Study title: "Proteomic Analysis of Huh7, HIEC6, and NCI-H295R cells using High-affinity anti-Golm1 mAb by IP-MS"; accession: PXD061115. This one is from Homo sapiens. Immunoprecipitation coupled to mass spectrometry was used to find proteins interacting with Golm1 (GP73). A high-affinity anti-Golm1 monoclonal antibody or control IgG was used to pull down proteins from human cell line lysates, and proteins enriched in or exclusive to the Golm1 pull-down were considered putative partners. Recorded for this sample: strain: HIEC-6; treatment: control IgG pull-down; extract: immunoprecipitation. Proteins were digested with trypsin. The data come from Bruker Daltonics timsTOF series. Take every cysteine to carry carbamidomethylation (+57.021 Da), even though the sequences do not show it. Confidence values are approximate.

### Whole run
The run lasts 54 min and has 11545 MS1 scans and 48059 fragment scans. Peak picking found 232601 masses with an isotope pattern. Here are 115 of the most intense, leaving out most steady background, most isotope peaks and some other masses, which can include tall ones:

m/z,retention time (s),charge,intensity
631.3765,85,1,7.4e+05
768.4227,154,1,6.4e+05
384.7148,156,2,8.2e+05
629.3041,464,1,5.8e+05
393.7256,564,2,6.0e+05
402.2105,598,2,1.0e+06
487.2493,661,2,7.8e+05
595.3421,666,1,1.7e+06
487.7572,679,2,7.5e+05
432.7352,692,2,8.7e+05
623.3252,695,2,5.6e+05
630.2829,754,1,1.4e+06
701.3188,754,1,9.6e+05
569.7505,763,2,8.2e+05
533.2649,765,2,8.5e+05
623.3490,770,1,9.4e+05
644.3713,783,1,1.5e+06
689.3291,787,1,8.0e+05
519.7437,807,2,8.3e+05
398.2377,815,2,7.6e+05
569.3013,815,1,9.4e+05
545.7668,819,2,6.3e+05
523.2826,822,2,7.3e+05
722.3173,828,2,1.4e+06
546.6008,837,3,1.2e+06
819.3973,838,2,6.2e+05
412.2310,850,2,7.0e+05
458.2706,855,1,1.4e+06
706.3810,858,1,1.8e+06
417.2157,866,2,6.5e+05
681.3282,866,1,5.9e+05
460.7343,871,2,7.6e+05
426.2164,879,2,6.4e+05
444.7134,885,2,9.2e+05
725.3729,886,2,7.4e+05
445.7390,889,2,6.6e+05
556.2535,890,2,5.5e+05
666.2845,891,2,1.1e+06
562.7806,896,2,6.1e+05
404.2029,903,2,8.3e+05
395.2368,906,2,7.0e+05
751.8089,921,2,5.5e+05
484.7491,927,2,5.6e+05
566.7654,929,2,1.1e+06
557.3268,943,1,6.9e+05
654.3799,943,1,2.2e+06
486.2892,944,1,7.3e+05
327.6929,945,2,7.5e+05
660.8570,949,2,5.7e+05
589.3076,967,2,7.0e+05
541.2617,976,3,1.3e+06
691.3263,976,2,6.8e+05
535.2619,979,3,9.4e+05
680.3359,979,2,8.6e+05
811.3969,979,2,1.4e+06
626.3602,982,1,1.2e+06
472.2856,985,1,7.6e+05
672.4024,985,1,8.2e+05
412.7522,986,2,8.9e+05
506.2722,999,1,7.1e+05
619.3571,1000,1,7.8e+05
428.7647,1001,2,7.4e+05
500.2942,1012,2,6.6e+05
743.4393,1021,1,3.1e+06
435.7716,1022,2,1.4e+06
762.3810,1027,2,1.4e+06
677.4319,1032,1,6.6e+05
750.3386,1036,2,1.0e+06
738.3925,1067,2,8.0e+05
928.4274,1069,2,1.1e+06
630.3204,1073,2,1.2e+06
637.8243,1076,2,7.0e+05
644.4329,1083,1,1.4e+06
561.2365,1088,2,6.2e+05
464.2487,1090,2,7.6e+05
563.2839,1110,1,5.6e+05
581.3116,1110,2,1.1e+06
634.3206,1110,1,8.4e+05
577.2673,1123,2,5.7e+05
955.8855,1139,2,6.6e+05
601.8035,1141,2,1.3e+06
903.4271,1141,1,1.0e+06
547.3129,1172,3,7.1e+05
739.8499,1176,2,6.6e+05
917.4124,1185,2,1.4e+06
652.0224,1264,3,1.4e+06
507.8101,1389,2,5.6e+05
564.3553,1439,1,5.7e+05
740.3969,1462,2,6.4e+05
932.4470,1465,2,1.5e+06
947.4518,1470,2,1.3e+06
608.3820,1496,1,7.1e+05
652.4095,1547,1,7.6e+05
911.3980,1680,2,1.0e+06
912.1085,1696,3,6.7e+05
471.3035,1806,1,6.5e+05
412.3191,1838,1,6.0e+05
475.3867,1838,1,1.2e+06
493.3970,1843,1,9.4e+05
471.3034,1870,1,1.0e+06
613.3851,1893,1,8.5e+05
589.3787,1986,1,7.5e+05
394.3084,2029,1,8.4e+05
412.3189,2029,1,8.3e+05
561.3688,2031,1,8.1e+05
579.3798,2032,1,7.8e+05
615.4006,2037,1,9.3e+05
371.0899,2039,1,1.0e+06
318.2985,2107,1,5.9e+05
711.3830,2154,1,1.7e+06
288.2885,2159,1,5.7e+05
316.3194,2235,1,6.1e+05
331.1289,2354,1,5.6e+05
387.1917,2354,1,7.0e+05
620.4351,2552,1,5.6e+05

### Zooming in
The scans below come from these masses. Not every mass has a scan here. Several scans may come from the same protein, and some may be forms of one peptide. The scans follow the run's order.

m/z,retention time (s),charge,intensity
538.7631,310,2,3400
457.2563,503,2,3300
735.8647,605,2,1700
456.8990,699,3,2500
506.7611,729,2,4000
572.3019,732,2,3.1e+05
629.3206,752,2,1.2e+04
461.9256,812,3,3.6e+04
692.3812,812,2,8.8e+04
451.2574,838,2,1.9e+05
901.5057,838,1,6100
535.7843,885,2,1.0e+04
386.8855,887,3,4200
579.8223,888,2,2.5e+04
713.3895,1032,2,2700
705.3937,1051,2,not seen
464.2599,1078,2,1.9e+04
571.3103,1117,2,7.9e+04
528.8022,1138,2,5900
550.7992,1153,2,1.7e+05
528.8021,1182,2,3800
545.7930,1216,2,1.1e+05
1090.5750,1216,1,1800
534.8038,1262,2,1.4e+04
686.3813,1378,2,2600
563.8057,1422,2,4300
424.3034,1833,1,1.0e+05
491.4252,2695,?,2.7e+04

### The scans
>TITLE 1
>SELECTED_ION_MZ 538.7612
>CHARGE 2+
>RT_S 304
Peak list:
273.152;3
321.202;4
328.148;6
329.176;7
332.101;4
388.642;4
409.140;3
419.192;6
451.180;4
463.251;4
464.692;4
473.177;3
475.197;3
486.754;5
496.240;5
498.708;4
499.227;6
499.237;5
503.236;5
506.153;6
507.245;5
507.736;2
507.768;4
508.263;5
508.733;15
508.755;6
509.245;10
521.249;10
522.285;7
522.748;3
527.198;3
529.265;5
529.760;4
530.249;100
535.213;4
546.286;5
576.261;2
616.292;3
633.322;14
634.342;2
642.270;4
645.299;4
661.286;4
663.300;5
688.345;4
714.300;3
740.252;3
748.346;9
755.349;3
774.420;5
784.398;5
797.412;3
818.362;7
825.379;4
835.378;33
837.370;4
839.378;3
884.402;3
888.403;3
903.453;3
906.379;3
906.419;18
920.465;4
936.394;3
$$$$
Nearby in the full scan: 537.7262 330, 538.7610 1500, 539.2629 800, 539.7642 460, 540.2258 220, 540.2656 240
Fragment assignments: {"546.286": "y4", "633.322": "y5", "748.346": "y6", "835.378": "y7", "906.419": "y8", "329.176": "b3", "529.265": "y4-NH3", "616.292": "y5-NH3", "818.362": "y7-NH3", "888.403": "y8-H2O", "642.270": "b6-H2O", "755.349": "b7-H2O", "884.402": "b8-H2O", "529.760": "prec-H2O++", "530.249": "prec-NH3++"}
Leading candidate: (ac)-KASDSELER
Reliability: low, 55%
Runners-up: K(ac)ASDSELER - very low, 35%

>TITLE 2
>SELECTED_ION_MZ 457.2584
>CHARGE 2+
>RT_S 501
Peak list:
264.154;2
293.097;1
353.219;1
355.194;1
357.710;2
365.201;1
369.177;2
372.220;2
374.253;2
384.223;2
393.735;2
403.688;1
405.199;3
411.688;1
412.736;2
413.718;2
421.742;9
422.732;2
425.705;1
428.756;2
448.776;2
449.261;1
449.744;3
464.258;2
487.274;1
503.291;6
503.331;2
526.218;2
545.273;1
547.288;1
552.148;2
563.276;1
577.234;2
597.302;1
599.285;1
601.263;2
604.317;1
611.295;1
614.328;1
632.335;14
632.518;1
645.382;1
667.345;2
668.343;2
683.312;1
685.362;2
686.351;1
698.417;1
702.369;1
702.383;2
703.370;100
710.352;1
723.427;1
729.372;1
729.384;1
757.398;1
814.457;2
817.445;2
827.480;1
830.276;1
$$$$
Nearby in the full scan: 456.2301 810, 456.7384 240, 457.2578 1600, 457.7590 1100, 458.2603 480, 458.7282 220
Fragment assignments: no ion series assigned
Leading candidate: unidentified

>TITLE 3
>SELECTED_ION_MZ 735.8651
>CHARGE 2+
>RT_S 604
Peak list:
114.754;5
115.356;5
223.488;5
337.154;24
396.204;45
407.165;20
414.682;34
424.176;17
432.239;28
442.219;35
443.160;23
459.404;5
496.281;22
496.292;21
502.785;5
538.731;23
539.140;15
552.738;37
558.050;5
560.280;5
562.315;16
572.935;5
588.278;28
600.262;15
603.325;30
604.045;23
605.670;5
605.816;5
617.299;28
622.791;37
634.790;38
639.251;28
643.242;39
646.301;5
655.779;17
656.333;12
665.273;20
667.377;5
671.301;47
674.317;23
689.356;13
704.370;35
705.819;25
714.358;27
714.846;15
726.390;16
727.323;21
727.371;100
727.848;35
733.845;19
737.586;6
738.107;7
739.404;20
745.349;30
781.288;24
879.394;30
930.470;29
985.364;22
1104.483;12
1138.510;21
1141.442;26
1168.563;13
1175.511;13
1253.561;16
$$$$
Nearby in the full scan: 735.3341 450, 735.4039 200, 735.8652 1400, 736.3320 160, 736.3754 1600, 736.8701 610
Fragment assignments: {"560.280": "y4", "617.299": "y5", "745.349": "y6", "1104.483": "y9", "1175.511": "y10", "588.278": "y10++", "496.292": "b4", "726.390": "b6", "1168.563": "b10", "600.262": "y5-NH3"}
Leading candidate: (+26)-LRAETEQGEQQR
Reliability: very low, 35%

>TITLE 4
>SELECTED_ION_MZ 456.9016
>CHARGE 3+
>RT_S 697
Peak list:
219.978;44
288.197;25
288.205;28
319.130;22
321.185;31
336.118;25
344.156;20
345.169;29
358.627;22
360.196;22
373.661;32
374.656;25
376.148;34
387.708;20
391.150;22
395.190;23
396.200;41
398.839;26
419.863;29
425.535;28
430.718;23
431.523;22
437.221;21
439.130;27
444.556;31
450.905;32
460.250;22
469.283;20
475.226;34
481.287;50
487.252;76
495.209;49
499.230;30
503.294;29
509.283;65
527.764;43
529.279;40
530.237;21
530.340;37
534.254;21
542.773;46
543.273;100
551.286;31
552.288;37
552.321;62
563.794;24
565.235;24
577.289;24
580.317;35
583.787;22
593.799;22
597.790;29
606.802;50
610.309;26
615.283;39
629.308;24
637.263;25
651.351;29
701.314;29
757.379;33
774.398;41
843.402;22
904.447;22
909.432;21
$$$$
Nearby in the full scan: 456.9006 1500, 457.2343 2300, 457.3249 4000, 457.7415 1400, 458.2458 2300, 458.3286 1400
Fragment assignments: {"395.190": "y6++", "430.718": "y7++", "487.252": "y8++", "551.286": "y9++", "396.200": "b3", "509.283": "b4", "580.317": "b5", "651.351": "b6", "909.432": "b8", "597.790": "b10++", "701.314": "y5-NH3", "843.402": "y7-NH3", "542.773": "y9-NH3++", "481.287": "a4", "552.321": "a5", "450.905": "prec-H2O+++", "469.283": "internal RQLA"}
Leading candidate: (pyro)-QRQLAAEEERR
Reliability: high, 99%

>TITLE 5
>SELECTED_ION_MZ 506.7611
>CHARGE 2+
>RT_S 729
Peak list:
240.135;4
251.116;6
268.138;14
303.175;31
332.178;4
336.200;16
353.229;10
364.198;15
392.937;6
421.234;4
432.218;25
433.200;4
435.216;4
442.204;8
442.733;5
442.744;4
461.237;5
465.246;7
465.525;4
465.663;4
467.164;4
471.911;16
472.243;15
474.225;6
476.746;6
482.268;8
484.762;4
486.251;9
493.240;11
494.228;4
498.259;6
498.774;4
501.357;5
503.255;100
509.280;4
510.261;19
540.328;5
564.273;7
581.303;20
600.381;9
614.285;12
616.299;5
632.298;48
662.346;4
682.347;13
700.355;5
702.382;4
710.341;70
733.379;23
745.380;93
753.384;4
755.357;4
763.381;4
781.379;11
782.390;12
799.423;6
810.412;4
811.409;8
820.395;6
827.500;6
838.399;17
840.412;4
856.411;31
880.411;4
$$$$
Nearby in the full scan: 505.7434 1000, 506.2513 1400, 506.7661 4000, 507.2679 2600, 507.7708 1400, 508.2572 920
Fragment assignments: {"303.175": "y3", "432.218": "y4", "503.255": "y5", "632.298": "y6", "745.380": "y7", "268.138": "b2", "510.261": "b4", "581.303": "b5", "710.341": "b6", "781.379": "b7", "838.399": "b8", "614.285": "y6-H2O", "442.733": "y8-NH3++", "251.116": "b2-NH3", "364.198": "b3-NH3", "493.240": "b4-NH3", "564.273": "b5-NH3", "820.395": "b8-H2O", "353.229": "a3", "482.268": "a4", "682.347": "a6", "753.384": "a7"}
Leading candidate: (pyro)-QRLEAEAGR
Reliability: high, 99%

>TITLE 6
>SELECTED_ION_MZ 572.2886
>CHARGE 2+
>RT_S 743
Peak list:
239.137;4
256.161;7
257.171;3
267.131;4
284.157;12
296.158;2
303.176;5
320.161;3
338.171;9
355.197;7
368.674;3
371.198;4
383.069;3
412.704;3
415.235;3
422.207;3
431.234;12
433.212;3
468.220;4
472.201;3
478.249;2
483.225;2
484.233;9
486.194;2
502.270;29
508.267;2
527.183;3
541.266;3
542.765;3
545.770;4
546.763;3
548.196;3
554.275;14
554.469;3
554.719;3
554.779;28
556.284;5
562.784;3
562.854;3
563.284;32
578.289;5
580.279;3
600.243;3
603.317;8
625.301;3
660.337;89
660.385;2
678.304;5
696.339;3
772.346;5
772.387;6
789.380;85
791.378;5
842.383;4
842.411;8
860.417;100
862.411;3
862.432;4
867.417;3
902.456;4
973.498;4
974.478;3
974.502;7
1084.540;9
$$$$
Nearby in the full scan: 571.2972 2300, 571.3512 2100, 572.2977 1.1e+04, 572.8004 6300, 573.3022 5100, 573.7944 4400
Fragment assignments: {"303.176": "y2", "431.234": "y3", "502.270": "y4", "603.317": "y5", "660.337": "y6", "789.380": "y7", "860.417": "y8", "973.498": "y9", "284.157": "b2", "355.197": "b3", "484.233": "b4", "772.346": "y7-NH3", "842.411": "y8-H2O", "478.249": "y9-H2O++", "267.131": "b2-NH3", "338.171": "b3-NH3", "256.161": "a2", "563.284": "prec-H2O++"}
Leading candidate: (ac)-QLAEGTAQQR
Reliability: fairly high, 85%

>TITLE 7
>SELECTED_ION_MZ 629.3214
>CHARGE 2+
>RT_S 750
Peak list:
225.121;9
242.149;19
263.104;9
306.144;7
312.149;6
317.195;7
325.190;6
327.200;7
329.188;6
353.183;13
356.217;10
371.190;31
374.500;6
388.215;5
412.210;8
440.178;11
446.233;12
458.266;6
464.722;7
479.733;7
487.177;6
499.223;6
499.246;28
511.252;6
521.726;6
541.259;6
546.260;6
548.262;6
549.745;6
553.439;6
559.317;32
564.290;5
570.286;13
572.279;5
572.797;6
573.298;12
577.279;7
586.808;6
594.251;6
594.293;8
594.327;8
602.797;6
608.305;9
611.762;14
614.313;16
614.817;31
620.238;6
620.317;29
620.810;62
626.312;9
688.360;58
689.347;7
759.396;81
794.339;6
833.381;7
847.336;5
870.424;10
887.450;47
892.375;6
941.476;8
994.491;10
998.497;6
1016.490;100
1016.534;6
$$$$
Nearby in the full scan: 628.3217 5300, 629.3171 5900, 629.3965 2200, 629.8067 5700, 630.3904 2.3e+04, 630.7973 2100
Fragment assignments: {"317.195": "y3", "446.233": "y4", "559.317": "y5", "688.360": "y6", "759.396": "y7", "887.450": "y8", "1016.490": "y9", "572.797": "y10++", "242.149": "b2", "371.190": "b3", "499.246": "b4", "570.286": "b5", "870.424": "y8-NH3", "998.497": "y9-H2O", "564.290": "y10-NH3++", "225.121": "b2-NH3", "353.183": "b3-H2O", "994.491": "b9-H2O", "620.317": "prec-H2O++", "620.810": "prec-NH3++"}
Leading candidate: (+26)-SKEQAELEAAR
Reliability: fairly high, 85%

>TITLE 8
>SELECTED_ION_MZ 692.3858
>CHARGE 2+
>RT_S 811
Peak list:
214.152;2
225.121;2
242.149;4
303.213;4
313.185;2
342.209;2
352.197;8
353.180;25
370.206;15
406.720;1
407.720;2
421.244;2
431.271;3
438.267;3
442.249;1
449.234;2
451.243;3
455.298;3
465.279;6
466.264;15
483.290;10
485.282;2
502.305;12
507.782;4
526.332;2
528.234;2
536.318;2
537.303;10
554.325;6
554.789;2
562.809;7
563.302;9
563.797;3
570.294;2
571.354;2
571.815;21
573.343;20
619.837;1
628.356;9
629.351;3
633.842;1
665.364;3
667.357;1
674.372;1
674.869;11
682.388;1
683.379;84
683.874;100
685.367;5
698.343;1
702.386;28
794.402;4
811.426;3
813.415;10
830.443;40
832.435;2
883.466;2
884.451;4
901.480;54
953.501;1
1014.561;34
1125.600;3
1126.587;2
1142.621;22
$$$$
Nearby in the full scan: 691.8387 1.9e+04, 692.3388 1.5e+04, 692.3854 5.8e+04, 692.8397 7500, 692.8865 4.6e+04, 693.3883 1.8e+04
Fragment assignments: {"303.213": "y2", "431.271": "y3", "502.305": "y4", "573.343": "y5", "702.386": "y6", "830.443": "y7", "901.480": "y8", "451.243": "y8++", "1014.561": "y9", "507.782": "y9++", "1142.621": "y10", "571.815": "y10++", "628.356": "y11++", "242.149": "b2", "370.206": "b3", "483.290": "b4", "554.325": "b5", "682.388": "b6", "811.426": "b7", "953.501": "b9", "485.282": "y4-NH3", "813.415": "y7-NH3", "406.720": "y7-H2O++", "883.466": "y8-H2O", "884.451": "y8-NH3", "1125.600": "y10-NH3", "562.809": "y10-H2O++", "563.302": "y10-NH3++", "619.837": "y11-NH3++", "225.121": "b2-NH3", "352.197": "b3-H2O", "353.180": "b3-NH3", "465.279": "b4-H2O", "466.264": "b4-NH3", "536.318": "b5-H2O", "537.303": "b5-NH3", "665.364": "b6-NH3", "794.402": "b7-NH3", "214.152": "a2", "342.209": "a3", "455.298": "a4", "526.332": "a5", "683.379": "prec-H2O++", "683.874": "prec-NH3++", "313.185": "internal QLA"}
Leading candidate: QLQLAQEAAQKR
Reliability: high, 99%

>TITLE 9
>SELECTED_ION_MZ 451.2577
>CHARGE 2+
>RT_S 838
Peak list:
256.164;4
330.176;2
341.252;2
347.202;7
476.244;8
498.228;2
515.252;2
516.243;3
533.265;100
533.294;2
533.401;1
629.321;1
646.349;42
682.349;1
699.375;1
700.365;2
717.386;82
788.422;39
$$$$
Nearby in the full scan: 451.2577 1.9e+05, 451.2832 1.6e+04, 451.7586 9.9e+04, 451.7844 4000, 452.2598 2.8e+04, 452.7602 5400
Fragment assignments: {"347.202": "y3", "476.244": "y4", "533.265": "y5", "646.349": "y6", "717.386": "y7", "788.422": "y8", "256.164": "b3", "330.176": "y3-NH3", "515.252": "y5-H2O", "516.243": "y5-NH3", "629.321": "y6-NH3", "699.375": "y7-H2O", "700.365": "y7-NH3"}
Leading candidate: LAAIGEATR
Reliability: high, 99%

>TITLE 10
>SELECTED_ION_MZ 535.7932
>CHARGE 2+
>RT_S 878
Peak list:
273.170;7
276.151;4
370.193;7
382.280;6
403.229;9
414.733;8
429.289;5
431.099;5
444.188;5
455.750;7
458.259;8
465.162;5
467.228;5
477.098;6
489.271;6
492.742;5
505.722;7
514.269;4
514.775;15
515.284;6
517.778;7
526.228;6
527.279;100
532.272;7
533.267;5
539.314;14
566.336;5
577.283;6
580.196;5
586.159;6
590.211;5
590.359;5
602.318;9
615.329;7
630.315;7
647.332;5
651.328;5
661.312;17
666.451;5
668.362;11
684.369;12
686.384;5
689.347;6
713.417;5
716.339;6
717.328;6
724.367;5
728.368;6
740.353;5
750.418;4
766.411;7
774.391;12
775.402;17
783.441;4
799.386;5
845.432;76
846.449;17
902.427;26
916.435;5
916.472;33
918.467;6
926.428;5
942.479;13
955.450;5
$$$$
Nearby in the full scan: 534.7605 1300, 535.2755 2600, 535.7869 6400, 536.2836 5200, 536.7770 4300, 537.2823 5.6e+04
Fragment assignments: {"403.229": "y3", "532.272": "y4", "661.312": "y5", "774.391": "y6", "845.432": "y7", "916.472": "y8", "539.314": "b5", "668.362": "b6", "651.328": "b6-NH3", "527.279": "prec-NH3++"}
Leading candidate: (+26)-KAALEEVER
Reliability: medium, 70%

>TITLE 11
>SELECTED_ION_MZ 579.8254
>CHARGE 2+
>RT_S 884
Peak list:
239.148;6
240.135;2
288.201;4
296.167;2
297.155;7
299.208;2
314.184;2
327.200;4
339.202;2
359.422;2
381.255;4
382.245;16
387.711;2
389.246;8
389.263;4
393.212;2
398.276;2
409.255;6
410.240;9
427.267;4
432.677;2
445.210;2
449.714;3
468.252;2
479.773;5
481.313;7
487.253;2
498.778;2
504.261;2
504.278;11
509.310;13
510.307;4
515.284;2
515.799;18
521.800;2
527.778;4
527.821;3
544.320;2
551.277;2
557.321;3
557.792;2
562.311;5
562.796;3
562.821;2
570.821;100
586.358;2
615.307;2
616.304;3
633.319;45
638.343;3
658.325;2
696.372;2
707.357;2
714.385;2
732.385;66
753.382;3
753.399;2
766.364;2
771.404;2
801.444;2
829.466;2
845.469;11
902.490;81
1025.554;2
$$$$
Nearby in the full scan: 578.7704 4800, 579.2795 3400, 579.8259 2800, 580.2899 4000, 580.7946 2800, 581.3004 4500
Fragment assignments: {"288.201": "y2", "389.246": "y3", "504.278": "y4", "633.319": "y5", "732.385": "y6", "845.469": "y7", "902.490": "y8", "515.799": "y9++", "314.184": "b3", "427.267": "b4", "487.253": "y4-NH3", "615.307": "y5-H2O", "616.304": "y5-NH3", "714.385": "y6-H2O", "239.148": "b2-H2O", "240.135": "b2-NH3", "296.167": "b3-H2O", "297.155": "b3-NH3", "409.255": "b4-H2O", "410.240": "b4-NH3", "509.310": "b5-NH3", "638.343": "b6-NH3", "753.382": "b7-NH3", "570.821": "prec-H2O++", "299.208": "internal KGL", "398.276": "internal KGLV"}
Leading candidate: QKGLVEDTLR
Reliability: high, 99%

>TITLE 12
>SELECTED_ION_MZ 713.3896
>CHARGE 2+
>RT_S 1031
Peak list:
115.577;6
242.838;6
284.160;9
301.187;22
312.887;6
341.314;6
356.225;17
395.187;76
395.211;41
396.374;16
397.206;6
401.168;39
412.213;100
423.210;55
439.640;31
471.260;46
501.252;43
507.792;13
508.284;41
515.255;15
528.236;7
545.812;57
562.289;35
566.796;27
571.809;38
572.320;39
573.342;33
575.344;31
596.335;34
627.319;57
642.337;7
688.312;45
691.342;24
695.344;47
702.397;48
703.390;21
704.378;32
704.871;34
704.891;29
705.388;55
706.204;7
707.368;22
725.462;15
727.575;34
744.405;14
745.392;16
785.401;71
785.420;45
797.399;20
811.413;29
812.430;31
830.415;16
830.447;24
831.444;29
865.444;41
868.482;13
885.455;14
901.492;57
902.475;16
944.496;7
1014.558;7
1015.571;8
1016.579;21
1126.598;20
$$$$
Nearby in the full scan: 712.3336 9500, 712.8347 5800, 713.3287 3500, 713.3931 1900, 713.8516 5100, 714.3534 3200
Compared with scan 8, the neutral mass is about 42.01 Da heavier. Recurring here: scan 8's y5, y6, y7, y8, y9, y9++ and y10++. Shifted by that mass: scan 8's b2 to 284.160, b3 to 412.213, b5 to 596.335.
Fragment assignments: {"573.342": "y5", "702.397": "y6", "830.447": "y7", "901.492": "y8", "1014.558": "y9", "507.792": "y9++", "571.809": "y10++", "284.160": "b2", "412.213": "b3", "596.335": "b5", "812.430": "y7-H2O", "395.187": "b3-NH3", "508.284": "b4-NH3", "707.368": "b6-NH3", "704.378": "prec-H2O++", "704.871": "prec-NH3++"}
Leading candidate: (ac)-QLQLAQEAAQKR
Reliability: medium, 80%

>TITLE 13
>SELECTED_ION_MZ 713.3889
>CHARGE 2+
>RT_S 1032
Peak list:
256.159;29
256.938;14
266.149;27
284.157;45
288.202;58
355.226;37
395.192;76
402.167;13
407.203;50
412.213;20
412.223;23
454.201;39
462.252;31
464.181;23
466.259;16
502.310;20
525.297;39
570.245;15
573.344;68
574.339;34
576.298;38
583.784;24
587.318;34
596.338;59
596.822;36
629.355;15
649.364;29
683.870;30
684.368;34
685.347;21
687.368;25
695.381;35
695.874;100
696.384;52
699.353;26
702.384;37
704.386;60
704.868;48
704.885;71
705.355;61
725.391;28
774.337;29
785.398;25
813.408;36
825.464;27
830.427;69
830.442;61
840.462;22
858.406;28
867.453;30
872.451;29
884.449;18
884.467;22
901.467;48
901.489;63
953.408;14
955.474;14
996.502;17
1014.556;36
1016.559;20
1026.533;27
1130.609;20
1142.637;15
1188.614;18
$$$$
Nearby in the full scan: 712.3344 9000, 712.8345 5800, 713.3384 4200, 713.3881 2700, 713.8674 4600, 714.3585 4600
Relative to scan 8, this peptide measures about 42.01 Da heavier. Recurring here: scan 8's y4, y5, y6, y7, y8, y9 and y10. Shifted by that mass: scan 8's b2 to 284.157, b3 to 412.223, b4 to 525.297, b5 to 596.338.
Fragment assignments: {"502.310": "y4", "573.344": "y5", "702.384": "y6", "830.442": "y7", "901.489": "y8", "1014.556": "y9", "1142.637": "y10", "284.157": "b2", "412.223": "b3", "525.297": "b4", "596.338": "b5", "684.368": "y6-H2O", "813.408": "y7-NH3", "884.467": "y8-NH3", "266.149": "b2-H2O", "395.192": "b3-NH3", "704.386": "prec-H2O++", "704.885": "prec-NH3++"}
Leading candidate: (ac)-QLQLAQEAAQKR
Reliability: medium, 70%

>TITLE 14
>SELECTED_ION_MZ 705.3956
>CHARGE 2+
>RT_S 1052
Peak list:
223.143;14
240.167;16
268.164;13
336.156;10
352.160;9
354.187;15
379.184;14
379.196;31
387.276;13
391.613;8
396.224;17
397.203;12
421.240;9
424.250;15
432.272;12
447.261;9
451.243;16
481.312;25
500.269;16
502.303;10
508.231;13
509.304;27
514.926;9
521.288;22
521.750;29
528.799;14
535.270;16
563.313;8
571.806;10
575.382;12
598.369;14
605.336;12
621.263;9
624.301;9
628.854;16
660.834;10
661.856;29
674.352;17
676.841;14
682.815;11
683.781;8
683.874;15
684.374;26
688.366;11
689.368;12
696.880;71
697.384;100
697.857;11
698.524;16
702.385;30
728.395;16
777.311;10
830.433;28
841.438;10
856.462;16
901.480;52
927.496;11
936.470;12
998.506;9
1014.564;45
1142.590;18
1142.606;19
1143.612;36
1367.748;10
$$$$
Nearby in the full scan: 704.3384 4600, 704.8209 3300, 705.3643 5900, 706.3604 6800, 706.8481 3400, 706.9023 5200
Compared with scan 8, the neutral mass is about 26.02 Da heavier. Recurring here: that scan's y4, y6, y7, y8, y8++, y9, y10 and y10++. Moved by the same mass: that scan's b2 to 268.164, b3 to 396.224, b4 to 509.304.
Fragment assignments: {"502.303": "y4", "702.385": "y6", "830.433": "y7", "901.480": "y8", "451.243": "y8++", "1014.564": "y9", "1142.606": "y10", "571.806": "y10++", "268.164": "b2", "396.224": "b3", "509.304": "b4", "684.374": "y6-H2O", "379.196": "b3-NH3", "563.313": "b5-NH3", "240.167": "a2", "481.312": "a4", "696.880": "prec-NH3++", "697.384": "prec-NH3++ 13C"}
Leading candidate: (+26)-QLQLAQEAAQKR
Reliability: fairly high, 85%

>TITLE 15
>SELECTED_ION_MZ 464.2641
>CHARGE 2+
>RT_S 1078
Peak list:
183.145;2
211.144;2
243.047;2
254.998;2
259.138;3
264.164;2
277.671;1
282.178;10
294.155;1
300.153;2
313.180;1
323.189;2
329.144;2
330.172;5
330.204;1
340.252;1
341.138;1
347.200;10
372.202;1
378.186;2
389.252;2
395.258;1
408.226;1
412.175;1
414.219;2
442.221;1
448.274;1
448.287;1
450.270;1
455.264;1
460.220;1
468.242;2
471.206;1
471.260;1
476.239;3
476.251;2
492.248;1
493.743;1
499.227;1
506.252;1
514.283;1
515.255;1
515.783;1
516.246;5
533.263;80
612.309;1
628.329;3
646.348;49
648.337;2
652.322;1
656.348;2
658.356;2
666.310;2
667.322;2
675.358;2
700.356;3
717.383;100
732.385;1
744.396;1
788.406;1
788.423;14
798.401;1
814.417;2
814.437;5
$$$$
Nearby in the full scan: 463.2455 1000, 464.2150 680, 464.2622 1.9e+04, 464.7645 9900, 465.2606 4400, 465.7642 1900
Against scan 9, this peptide measures about 26.01 Da heavier. Recurring here: scan 9's y3, y4, y5, y6, y7 and y8. Shifted by that mass: that scan's b3 to 282.178.
Fragment assignments: {"347.200": "y3", "476.251": "y4", "533.263": "y5", "646.348": "y6", "717.383": "y7", "788.423": "y8", "211.144": "b2", "282.178": "b3", "395.258": "b4", "259.138": "y2-NH3", "330.172": "y3-NH3", "515.255": "y5-H2O", "516.246": "y5-NH3", "628.329": "y6-H2O", "700.356": "y7-NH3", "264.164": "b3-H2O", "183.145": "a2", "455.264": "prec-H2O++", "300.153": "internal IGE"}
Leading candidate: (+26)-LAAIGEATR
Reliability: fairly high, 85%

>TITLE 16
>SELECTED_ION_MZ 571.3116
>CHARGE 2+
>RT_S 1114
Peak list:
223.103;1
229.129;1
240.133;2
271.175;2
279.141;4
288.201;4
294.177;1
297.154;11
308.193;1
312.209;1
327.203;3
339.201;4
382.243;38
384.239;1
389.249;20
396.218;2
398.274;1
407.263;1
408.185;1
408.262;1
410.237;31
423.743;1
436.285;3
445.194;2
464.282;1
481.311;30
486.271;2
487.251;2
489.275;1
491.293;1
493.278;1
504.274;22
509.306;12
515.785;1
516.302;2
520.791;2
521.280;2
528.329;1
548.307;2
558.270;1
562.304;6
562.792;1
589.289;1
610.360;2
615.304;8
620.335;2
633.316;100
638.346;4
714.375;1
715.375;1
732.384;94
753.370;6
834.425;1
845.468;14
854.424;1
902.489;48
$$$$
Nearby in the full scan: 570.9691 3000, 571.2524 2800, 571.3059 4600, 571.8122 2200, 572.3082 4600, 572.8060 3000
Compared with scan 11, the neutral mass is about 17.03 Da lighter. Recurring here: scan 11's y2, y3, y4, y5, y6, y7 and y8. Shifted by that mass: that scan's b3 to 297.154, b4 to 410.237.
Fragment assignments: {"288.201": "y2", "389.249": "y3", "504.274": "y4", "633.316": "y5", "732.384": "y6", "845.468": "y7", "902.489": "y8", "240.133": "b2", "297.154": "b3", "410.237": "b4", "509.306": "b5", "638.346": "b6", "753.370": "b7", "854.424": "b8", "271.175": "y2-NH3", "487.251": "y4-NH3", "615.304": "y5-H2O", "714.375": "y6-H2O", "223.103": "b2-NH3", "279.141": "b3-H2O", "491.293": "b5-H2O", "620.335": "b6-H2O", "382.243": "a4", "481.311": "a5", "562.304": "prec-H2O++", "562.792": "prec-NH3++", "398.274": "internal KGLV"}
Leading candidate: (pyro)-QKGLVEDTLR
Reliability: high, 99%

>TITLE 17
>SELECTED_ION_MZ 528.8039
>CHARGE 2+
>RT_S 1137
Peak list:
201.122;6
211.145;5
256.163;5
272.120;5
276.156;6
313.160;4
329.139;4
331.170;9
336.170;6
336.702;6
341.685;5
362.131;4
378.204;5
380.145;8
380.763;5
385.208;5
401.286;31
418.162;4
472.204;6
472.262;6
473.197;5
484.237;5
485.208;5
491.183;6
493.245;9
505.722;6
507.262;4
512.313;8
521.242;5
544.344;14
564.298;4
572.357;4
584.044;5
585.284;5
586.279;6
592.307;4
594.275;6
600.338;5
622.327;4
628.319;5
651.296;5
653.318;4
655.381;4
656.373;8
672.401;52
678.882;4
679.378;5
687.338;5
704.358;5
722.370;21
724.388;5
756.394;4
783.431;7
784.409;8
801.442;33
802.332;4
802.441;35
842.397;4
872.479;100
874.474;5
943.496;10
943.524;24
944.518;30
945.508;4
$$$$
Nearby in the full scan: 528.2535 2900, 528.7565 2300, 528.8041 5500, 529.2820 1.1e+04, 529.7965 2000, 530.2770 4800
Fragment assignments: {"401.286": "y3", "544.344": "y4", "672.401": "y5", "336.702": "y5++", "801.442": "y6", "872.479": "y7", "943.524": "y8", "472.262": "y8++", "256.163": "b3", "385.208": "b4", "655.381": "y5-NH3", "783.431": "y6-H2O", "784.409": "y6-NH3", "472.204": "internal AEQE(me)"}
Leading candidate: LAAEQE(me)LIR
Reliability: fairly high, 90%

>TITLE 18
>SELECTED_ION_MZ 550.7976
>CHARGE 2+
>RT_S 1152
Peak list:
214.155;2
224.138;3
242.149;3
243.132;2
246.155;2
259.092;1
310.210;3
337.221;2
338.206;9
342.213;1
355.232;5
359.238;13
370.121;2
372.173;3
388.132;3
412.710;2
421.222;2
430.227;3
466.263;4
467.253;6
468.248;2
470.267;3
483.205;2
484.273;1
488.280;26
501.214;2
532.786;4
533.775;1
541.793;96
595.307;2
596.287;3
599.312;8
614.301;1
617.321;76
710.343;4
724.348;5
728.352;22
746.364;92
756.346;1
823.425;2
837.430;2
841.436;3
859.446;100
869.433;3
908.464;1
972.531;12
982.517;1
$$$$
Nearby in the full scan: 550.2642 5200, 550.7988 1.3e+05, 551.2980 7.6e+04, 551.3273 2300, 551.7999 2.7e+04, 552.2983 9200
Fragment assignments: {"246.155": "y2", "359.238": "y3", "488.280": "y4", "617.321": "y5", "746.364": "y6", "859.446": "y7", "430.227": "y7++", "972.531": "y8", "242.149": "b2", "355.232": "b3", "484.273": "b4", "342.213": "y3-NH3", "470.267": "y4-H2O", "599.312": "y5-H2O", "728.352": "y6-H2O", "841.436": "y7-H2O", "421.222": "y7-H2O++", "224.138": "b2-H2O", "337.221": "b3-H2O", "338.206": "b3-NH3", "466.263": "b4-H2O", "595.307": "b5-H2O", "596.287": "b5-NH3", "724.348": "b6-H2O", "837.430": "b7-H2O", "908.464": "b8-H2O", "214.155": "a2", "541.793": "prec-H2O++", "243.132": "internal LE", "259.092": "internal EE", "370.121": "internal EEE-H2O", "372.173": "internal LEE", "388.132": "internal EEE", "501.214": "internal LEEE"}
Leading candidate: QLLEEELAR
Reliability: high, 99%

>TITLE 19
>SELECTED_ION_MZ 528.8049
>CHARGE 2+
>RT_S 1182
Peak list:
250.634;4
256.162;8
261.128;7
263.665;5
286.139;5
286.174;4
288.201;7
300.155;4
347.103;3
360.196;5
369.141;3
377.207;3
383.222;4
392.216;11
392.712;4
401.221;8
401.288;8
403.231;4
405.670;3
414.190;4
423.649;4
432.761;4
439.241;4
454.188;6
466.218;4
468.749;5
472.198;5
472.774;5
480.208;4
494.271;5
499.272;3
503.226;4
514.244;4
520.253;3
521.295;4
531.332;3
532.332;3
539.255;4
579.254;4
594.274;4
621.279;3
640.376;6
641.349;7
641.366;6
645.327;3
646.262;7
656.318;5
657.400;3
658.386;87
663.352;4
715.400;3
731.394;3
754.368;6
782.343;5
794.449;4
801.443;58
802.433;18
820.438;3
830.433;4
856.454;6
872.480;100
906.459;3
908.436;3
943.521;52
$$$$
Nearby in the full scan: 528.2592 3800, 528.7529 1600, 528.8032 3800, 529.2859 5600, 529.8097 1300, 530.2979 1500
The same precursor as scan 17. A modification may sit on another residue here, which would move the fragments between the two sites. Shared peaks include that scan's b3, y3, y6, y7 and y8.
Fragment assignments: {"288.201": "y2", "401.288": "y3", "658.386": "y5", "801.443": "y6", "401.221": "y6++", "872.480": "y7", "943.521": "y8", "256.162": "b3", "656.318": "b6", "640.376": "y5-H2O", "641.366": "y5-NH3", "392.216": "y6-H2O++", "392.712": "y6-NH3++", "286.139": "internal AAE(me)"}
Leading candidate: LAAE(me)QELIR
Reliability: fairly high, 90%

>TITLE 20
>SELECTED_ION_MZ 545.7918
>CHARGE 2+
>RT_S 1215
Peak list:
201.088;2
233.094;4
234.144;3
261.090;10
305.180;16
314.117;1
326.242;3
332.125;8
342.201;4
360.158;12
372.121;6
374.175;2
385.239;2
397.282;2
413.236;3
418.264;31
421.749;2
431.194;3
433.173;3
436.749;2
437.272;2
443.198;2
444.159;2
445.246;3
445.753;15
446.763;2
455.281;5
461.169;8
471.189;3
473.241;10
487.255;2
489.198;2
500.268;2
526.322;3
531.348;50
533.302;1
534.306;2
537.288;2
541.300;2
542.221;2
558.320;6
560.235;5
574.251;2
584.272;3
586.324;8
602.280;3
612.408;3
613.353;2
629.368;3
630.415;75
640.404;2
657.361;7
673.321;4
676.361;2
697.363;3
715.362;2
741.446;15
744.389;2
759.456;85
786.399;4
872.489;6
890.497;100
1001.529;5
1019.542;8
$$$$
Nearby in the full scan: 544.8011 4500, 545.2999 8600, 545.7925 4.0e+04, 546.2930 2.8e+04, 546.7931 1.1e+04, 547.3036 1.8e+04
Fragment assignments: {"234.144": "y2", "305.180": "y3", "418.264": "y4", "531.348": "y5", "630.415": "y6", "759.456": "y7", "890.497": "y8", "445.753": "y8++", "1019.542": "y9", "201.088": "b2", "332.125": "b3", "461.169": "b4", "560.235": "b5", "673.321": "b6", "786.399": "b7", "612.408": "y6-H2O", "741.446": "y7-H2O", "872.489": "y8-H2O", "436.749": "y8-H2O++", "1001.529": "y9-H2O", "314.117": "b3-H2O", "542.221": "b5-H2O", "433.173": "a4", "233.094": "internal EM-CO", "261.090": "internal EM", "326.242": "internal VLL", "342.201": "internal EVL", "360.158": "internal MEV", "397.282": "internal VLLA", "455.281": "internal EVLL", "473.241": "internal MEVL", "489.198": "internal EMEV"}
Leading candidate: AEMEVLLASK
Reliability: high, 99%

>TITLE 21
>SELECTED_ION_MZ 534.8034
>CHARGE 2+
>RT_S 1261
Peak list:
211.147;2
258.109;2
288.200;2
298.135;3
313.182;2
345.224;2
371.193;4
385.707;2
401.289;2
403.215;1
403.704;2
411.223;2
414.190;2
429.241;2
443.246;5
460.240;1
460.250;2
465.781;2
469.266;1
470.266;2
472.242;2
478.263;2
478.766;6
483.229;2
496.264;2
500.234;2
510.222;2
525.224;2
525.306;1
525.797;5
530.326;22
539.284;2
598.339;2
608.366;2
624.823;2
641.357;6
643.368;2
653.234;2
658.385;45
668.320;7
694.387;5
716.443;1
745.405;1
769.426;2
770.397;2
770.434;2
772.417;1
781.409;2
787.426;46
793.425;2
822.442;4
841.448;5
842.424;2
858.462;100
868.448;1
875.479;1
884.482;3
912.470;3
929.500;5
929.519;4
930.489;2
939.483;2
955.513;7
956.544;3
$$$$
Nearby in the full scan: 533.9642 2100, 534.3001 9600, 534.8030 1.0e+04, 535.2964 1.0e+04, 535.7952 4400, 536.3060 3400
Relative to scan 19, this peptide measures about 12.00 Da heavier. Shared peaks include that scan's y2, y3 and y5. Moved by the same mass: that scan's b6 to 668.320.
Fragment assignments: {"288.200": "y2", "401.289": "y3", "530.326": "y4", "658.385": "y5", "787.426": "y6", "858.462": "y7", "929.500": "y8", "211.147": "b2", "411.223": "b4", "539.284": "b5", "668.320": "b6", "781.409": "b7", "641.357": "y5-NH3", "769.426": "y6-H2O", "770.397": "y6-NH3", "385.707": "y6-NH3++", "841.448": "y7-NH3", "912.470": "y8-NH3", "525.797": "prec-H2O++", "258.109": "internal EQ", "371.193": "internal QEL", "500.234": "internal EQEL"}
Leading candidate: (+26)-LAAEQELIR
Reliability: fairly high, 85%

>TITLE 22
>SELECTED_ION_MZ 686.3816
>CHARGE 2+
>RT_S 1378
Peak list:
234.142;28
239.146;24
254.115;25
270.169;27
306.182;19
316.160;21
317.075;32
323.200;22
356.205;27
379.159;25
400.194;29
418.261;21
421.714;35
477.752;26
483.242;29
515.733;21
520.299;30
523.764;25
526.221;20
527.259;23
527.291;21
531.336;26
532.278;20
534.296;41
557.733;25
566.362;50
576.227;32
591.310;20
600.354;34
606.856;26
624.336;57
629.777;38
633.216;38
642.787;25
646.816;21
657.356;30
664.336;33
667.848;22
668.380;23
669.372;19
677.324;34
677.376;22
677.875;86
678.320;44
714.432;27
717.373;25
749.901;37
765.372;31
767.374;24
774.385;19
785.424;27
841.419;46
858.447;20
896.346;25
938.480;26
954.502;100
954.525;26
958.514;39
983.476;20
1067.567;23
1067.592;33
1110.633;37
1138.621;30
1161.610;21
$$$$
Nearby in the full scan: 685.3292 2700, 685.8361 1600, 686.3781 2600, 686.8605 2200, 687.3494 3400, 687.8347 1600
Fragment assignments: no ion series assigned
Leading candidate: unknown

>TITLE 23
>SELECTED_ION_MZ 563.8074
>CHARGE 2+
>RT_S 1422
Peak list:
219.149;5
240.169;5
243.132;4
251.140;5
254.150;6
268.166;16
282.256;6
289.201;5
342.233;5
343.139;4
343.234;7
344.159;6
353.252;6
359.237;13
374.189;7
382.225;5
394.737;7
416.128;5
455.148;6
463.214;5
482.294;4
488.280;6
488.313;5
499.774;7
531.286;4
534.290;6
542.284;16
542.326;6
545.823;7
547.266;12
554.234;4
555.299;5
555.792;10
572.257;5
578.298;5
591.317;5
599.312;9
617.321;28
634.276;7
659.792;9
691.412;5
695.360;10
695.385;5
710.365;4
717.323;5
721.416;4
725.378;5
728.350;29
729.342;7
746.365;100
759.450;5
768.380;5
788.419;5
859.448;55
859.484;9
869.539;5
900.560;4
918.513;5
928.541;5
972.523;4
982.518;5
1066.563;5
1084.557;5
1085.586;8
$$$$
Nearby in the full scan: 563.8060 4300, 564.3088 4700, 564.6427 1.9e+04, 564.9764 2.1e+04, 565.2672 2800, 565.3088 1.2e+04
Compared with scan 18, the neutral mass is about 26.02 Da heavier. Shared peaks include scan 18's y3, y4, y5, y6, y7 and y8. Shifted by that mass: that scan's b2 to 268.166.
Fragment assignments: {"359.237": "y3", "488.280": "y4", "617.321": "y5", "746.365": "y6", "859.448": "y7", "972.523": "y8", "268.166": "b2", "768.380": "b6", "599.312": "y5-H2O", "728.350": "y6-H2O", "729.342": "y6-NH3", "251.140": "b2-NH3", "240.169": "a2", "353.252": "a3", "555.299": "prec-NH3++", "243.132": "internal LE"}
Leading candidate: (+26)-QLLEEELAR
Reliability: fairly high, 85%

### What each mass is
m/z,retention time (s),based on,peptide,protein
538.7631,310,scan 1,(ac)-KASDSELER (site uncertain),PLEC
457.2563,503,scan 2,unassigned,-
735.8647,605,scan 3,(+26)-LRAETEQGEQQR (only a guess),"PLEC, if the peptide is right"
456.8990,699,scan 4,(pyro)-QRQLAAEEERR,PLEC
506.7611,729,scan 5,(pyro)-QRLEAEAGR,PLEC
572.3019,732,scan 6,(ac)-QLAEGTAQQR,PLEC
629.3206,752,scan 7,(+26)-SKEQAELEAAR,PLEC
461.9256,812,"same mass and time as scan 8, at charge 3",QLQLAQEAAQKR,PLEC
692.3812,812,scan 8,QLQLAQEAAQKR,PLEC
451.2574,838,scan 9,LAAIGEATR,PLEC
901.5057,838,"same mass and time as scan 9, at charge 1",LAAIGEATR,PLEC
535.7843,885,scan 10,(+26)-KAALEEVER (uncertain),"PLEC, if the peptide is right"
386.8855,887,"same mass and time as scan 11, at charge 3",QKGLVEDTLR,PLEC
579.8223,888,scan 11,QKGLVEDTLR,PLEC
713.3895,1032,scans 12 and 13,(ac)-QLQLAQEAAQKR (uncertain),"PLEC, if the peptide is right"
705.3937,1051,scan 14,(+26)-QLQLAQEAAQKR,PLEC
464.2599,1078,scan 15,(+26)-LAAIGEATR,PLEC
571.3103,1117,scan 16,(pyro)-QKGLVEDTLR,PLEC
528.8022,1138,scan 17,LAAEQE(me)LIR,PLEC
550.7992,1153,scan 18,QLLEEELAR,PLEC
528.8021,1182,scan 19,LAAE(me)QELIR,PLEC
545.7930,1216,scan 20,AEMEVLLASK,PLEC
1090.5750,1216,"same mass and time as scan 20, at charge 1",AEMEVLLASK,PLEC
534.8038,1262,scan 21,(+26)-LAAEQELIR,PLEC
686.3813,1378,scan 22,unassigned,-
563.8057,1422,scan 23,(+26)-QLLEEELAR,PLEC
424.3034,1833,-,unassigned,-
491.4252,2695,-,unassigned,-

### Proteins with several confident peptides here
- Scans 1, 4, 5, 6, 7, 8, 9, 11, 14, 15, 16, 17, 18, 19, 20, 21 and 23: 11 peptides of Plectin (PLEC, Q15149). These scans cover residues 1836-1854, 1867-1875, 1899-1908, 1924-1932, 1976-1984, 2037-2055, 2098-2119 and 2172-2183 of its 4684 residues. Scans 3, 10, 12 and 13 may belong here too.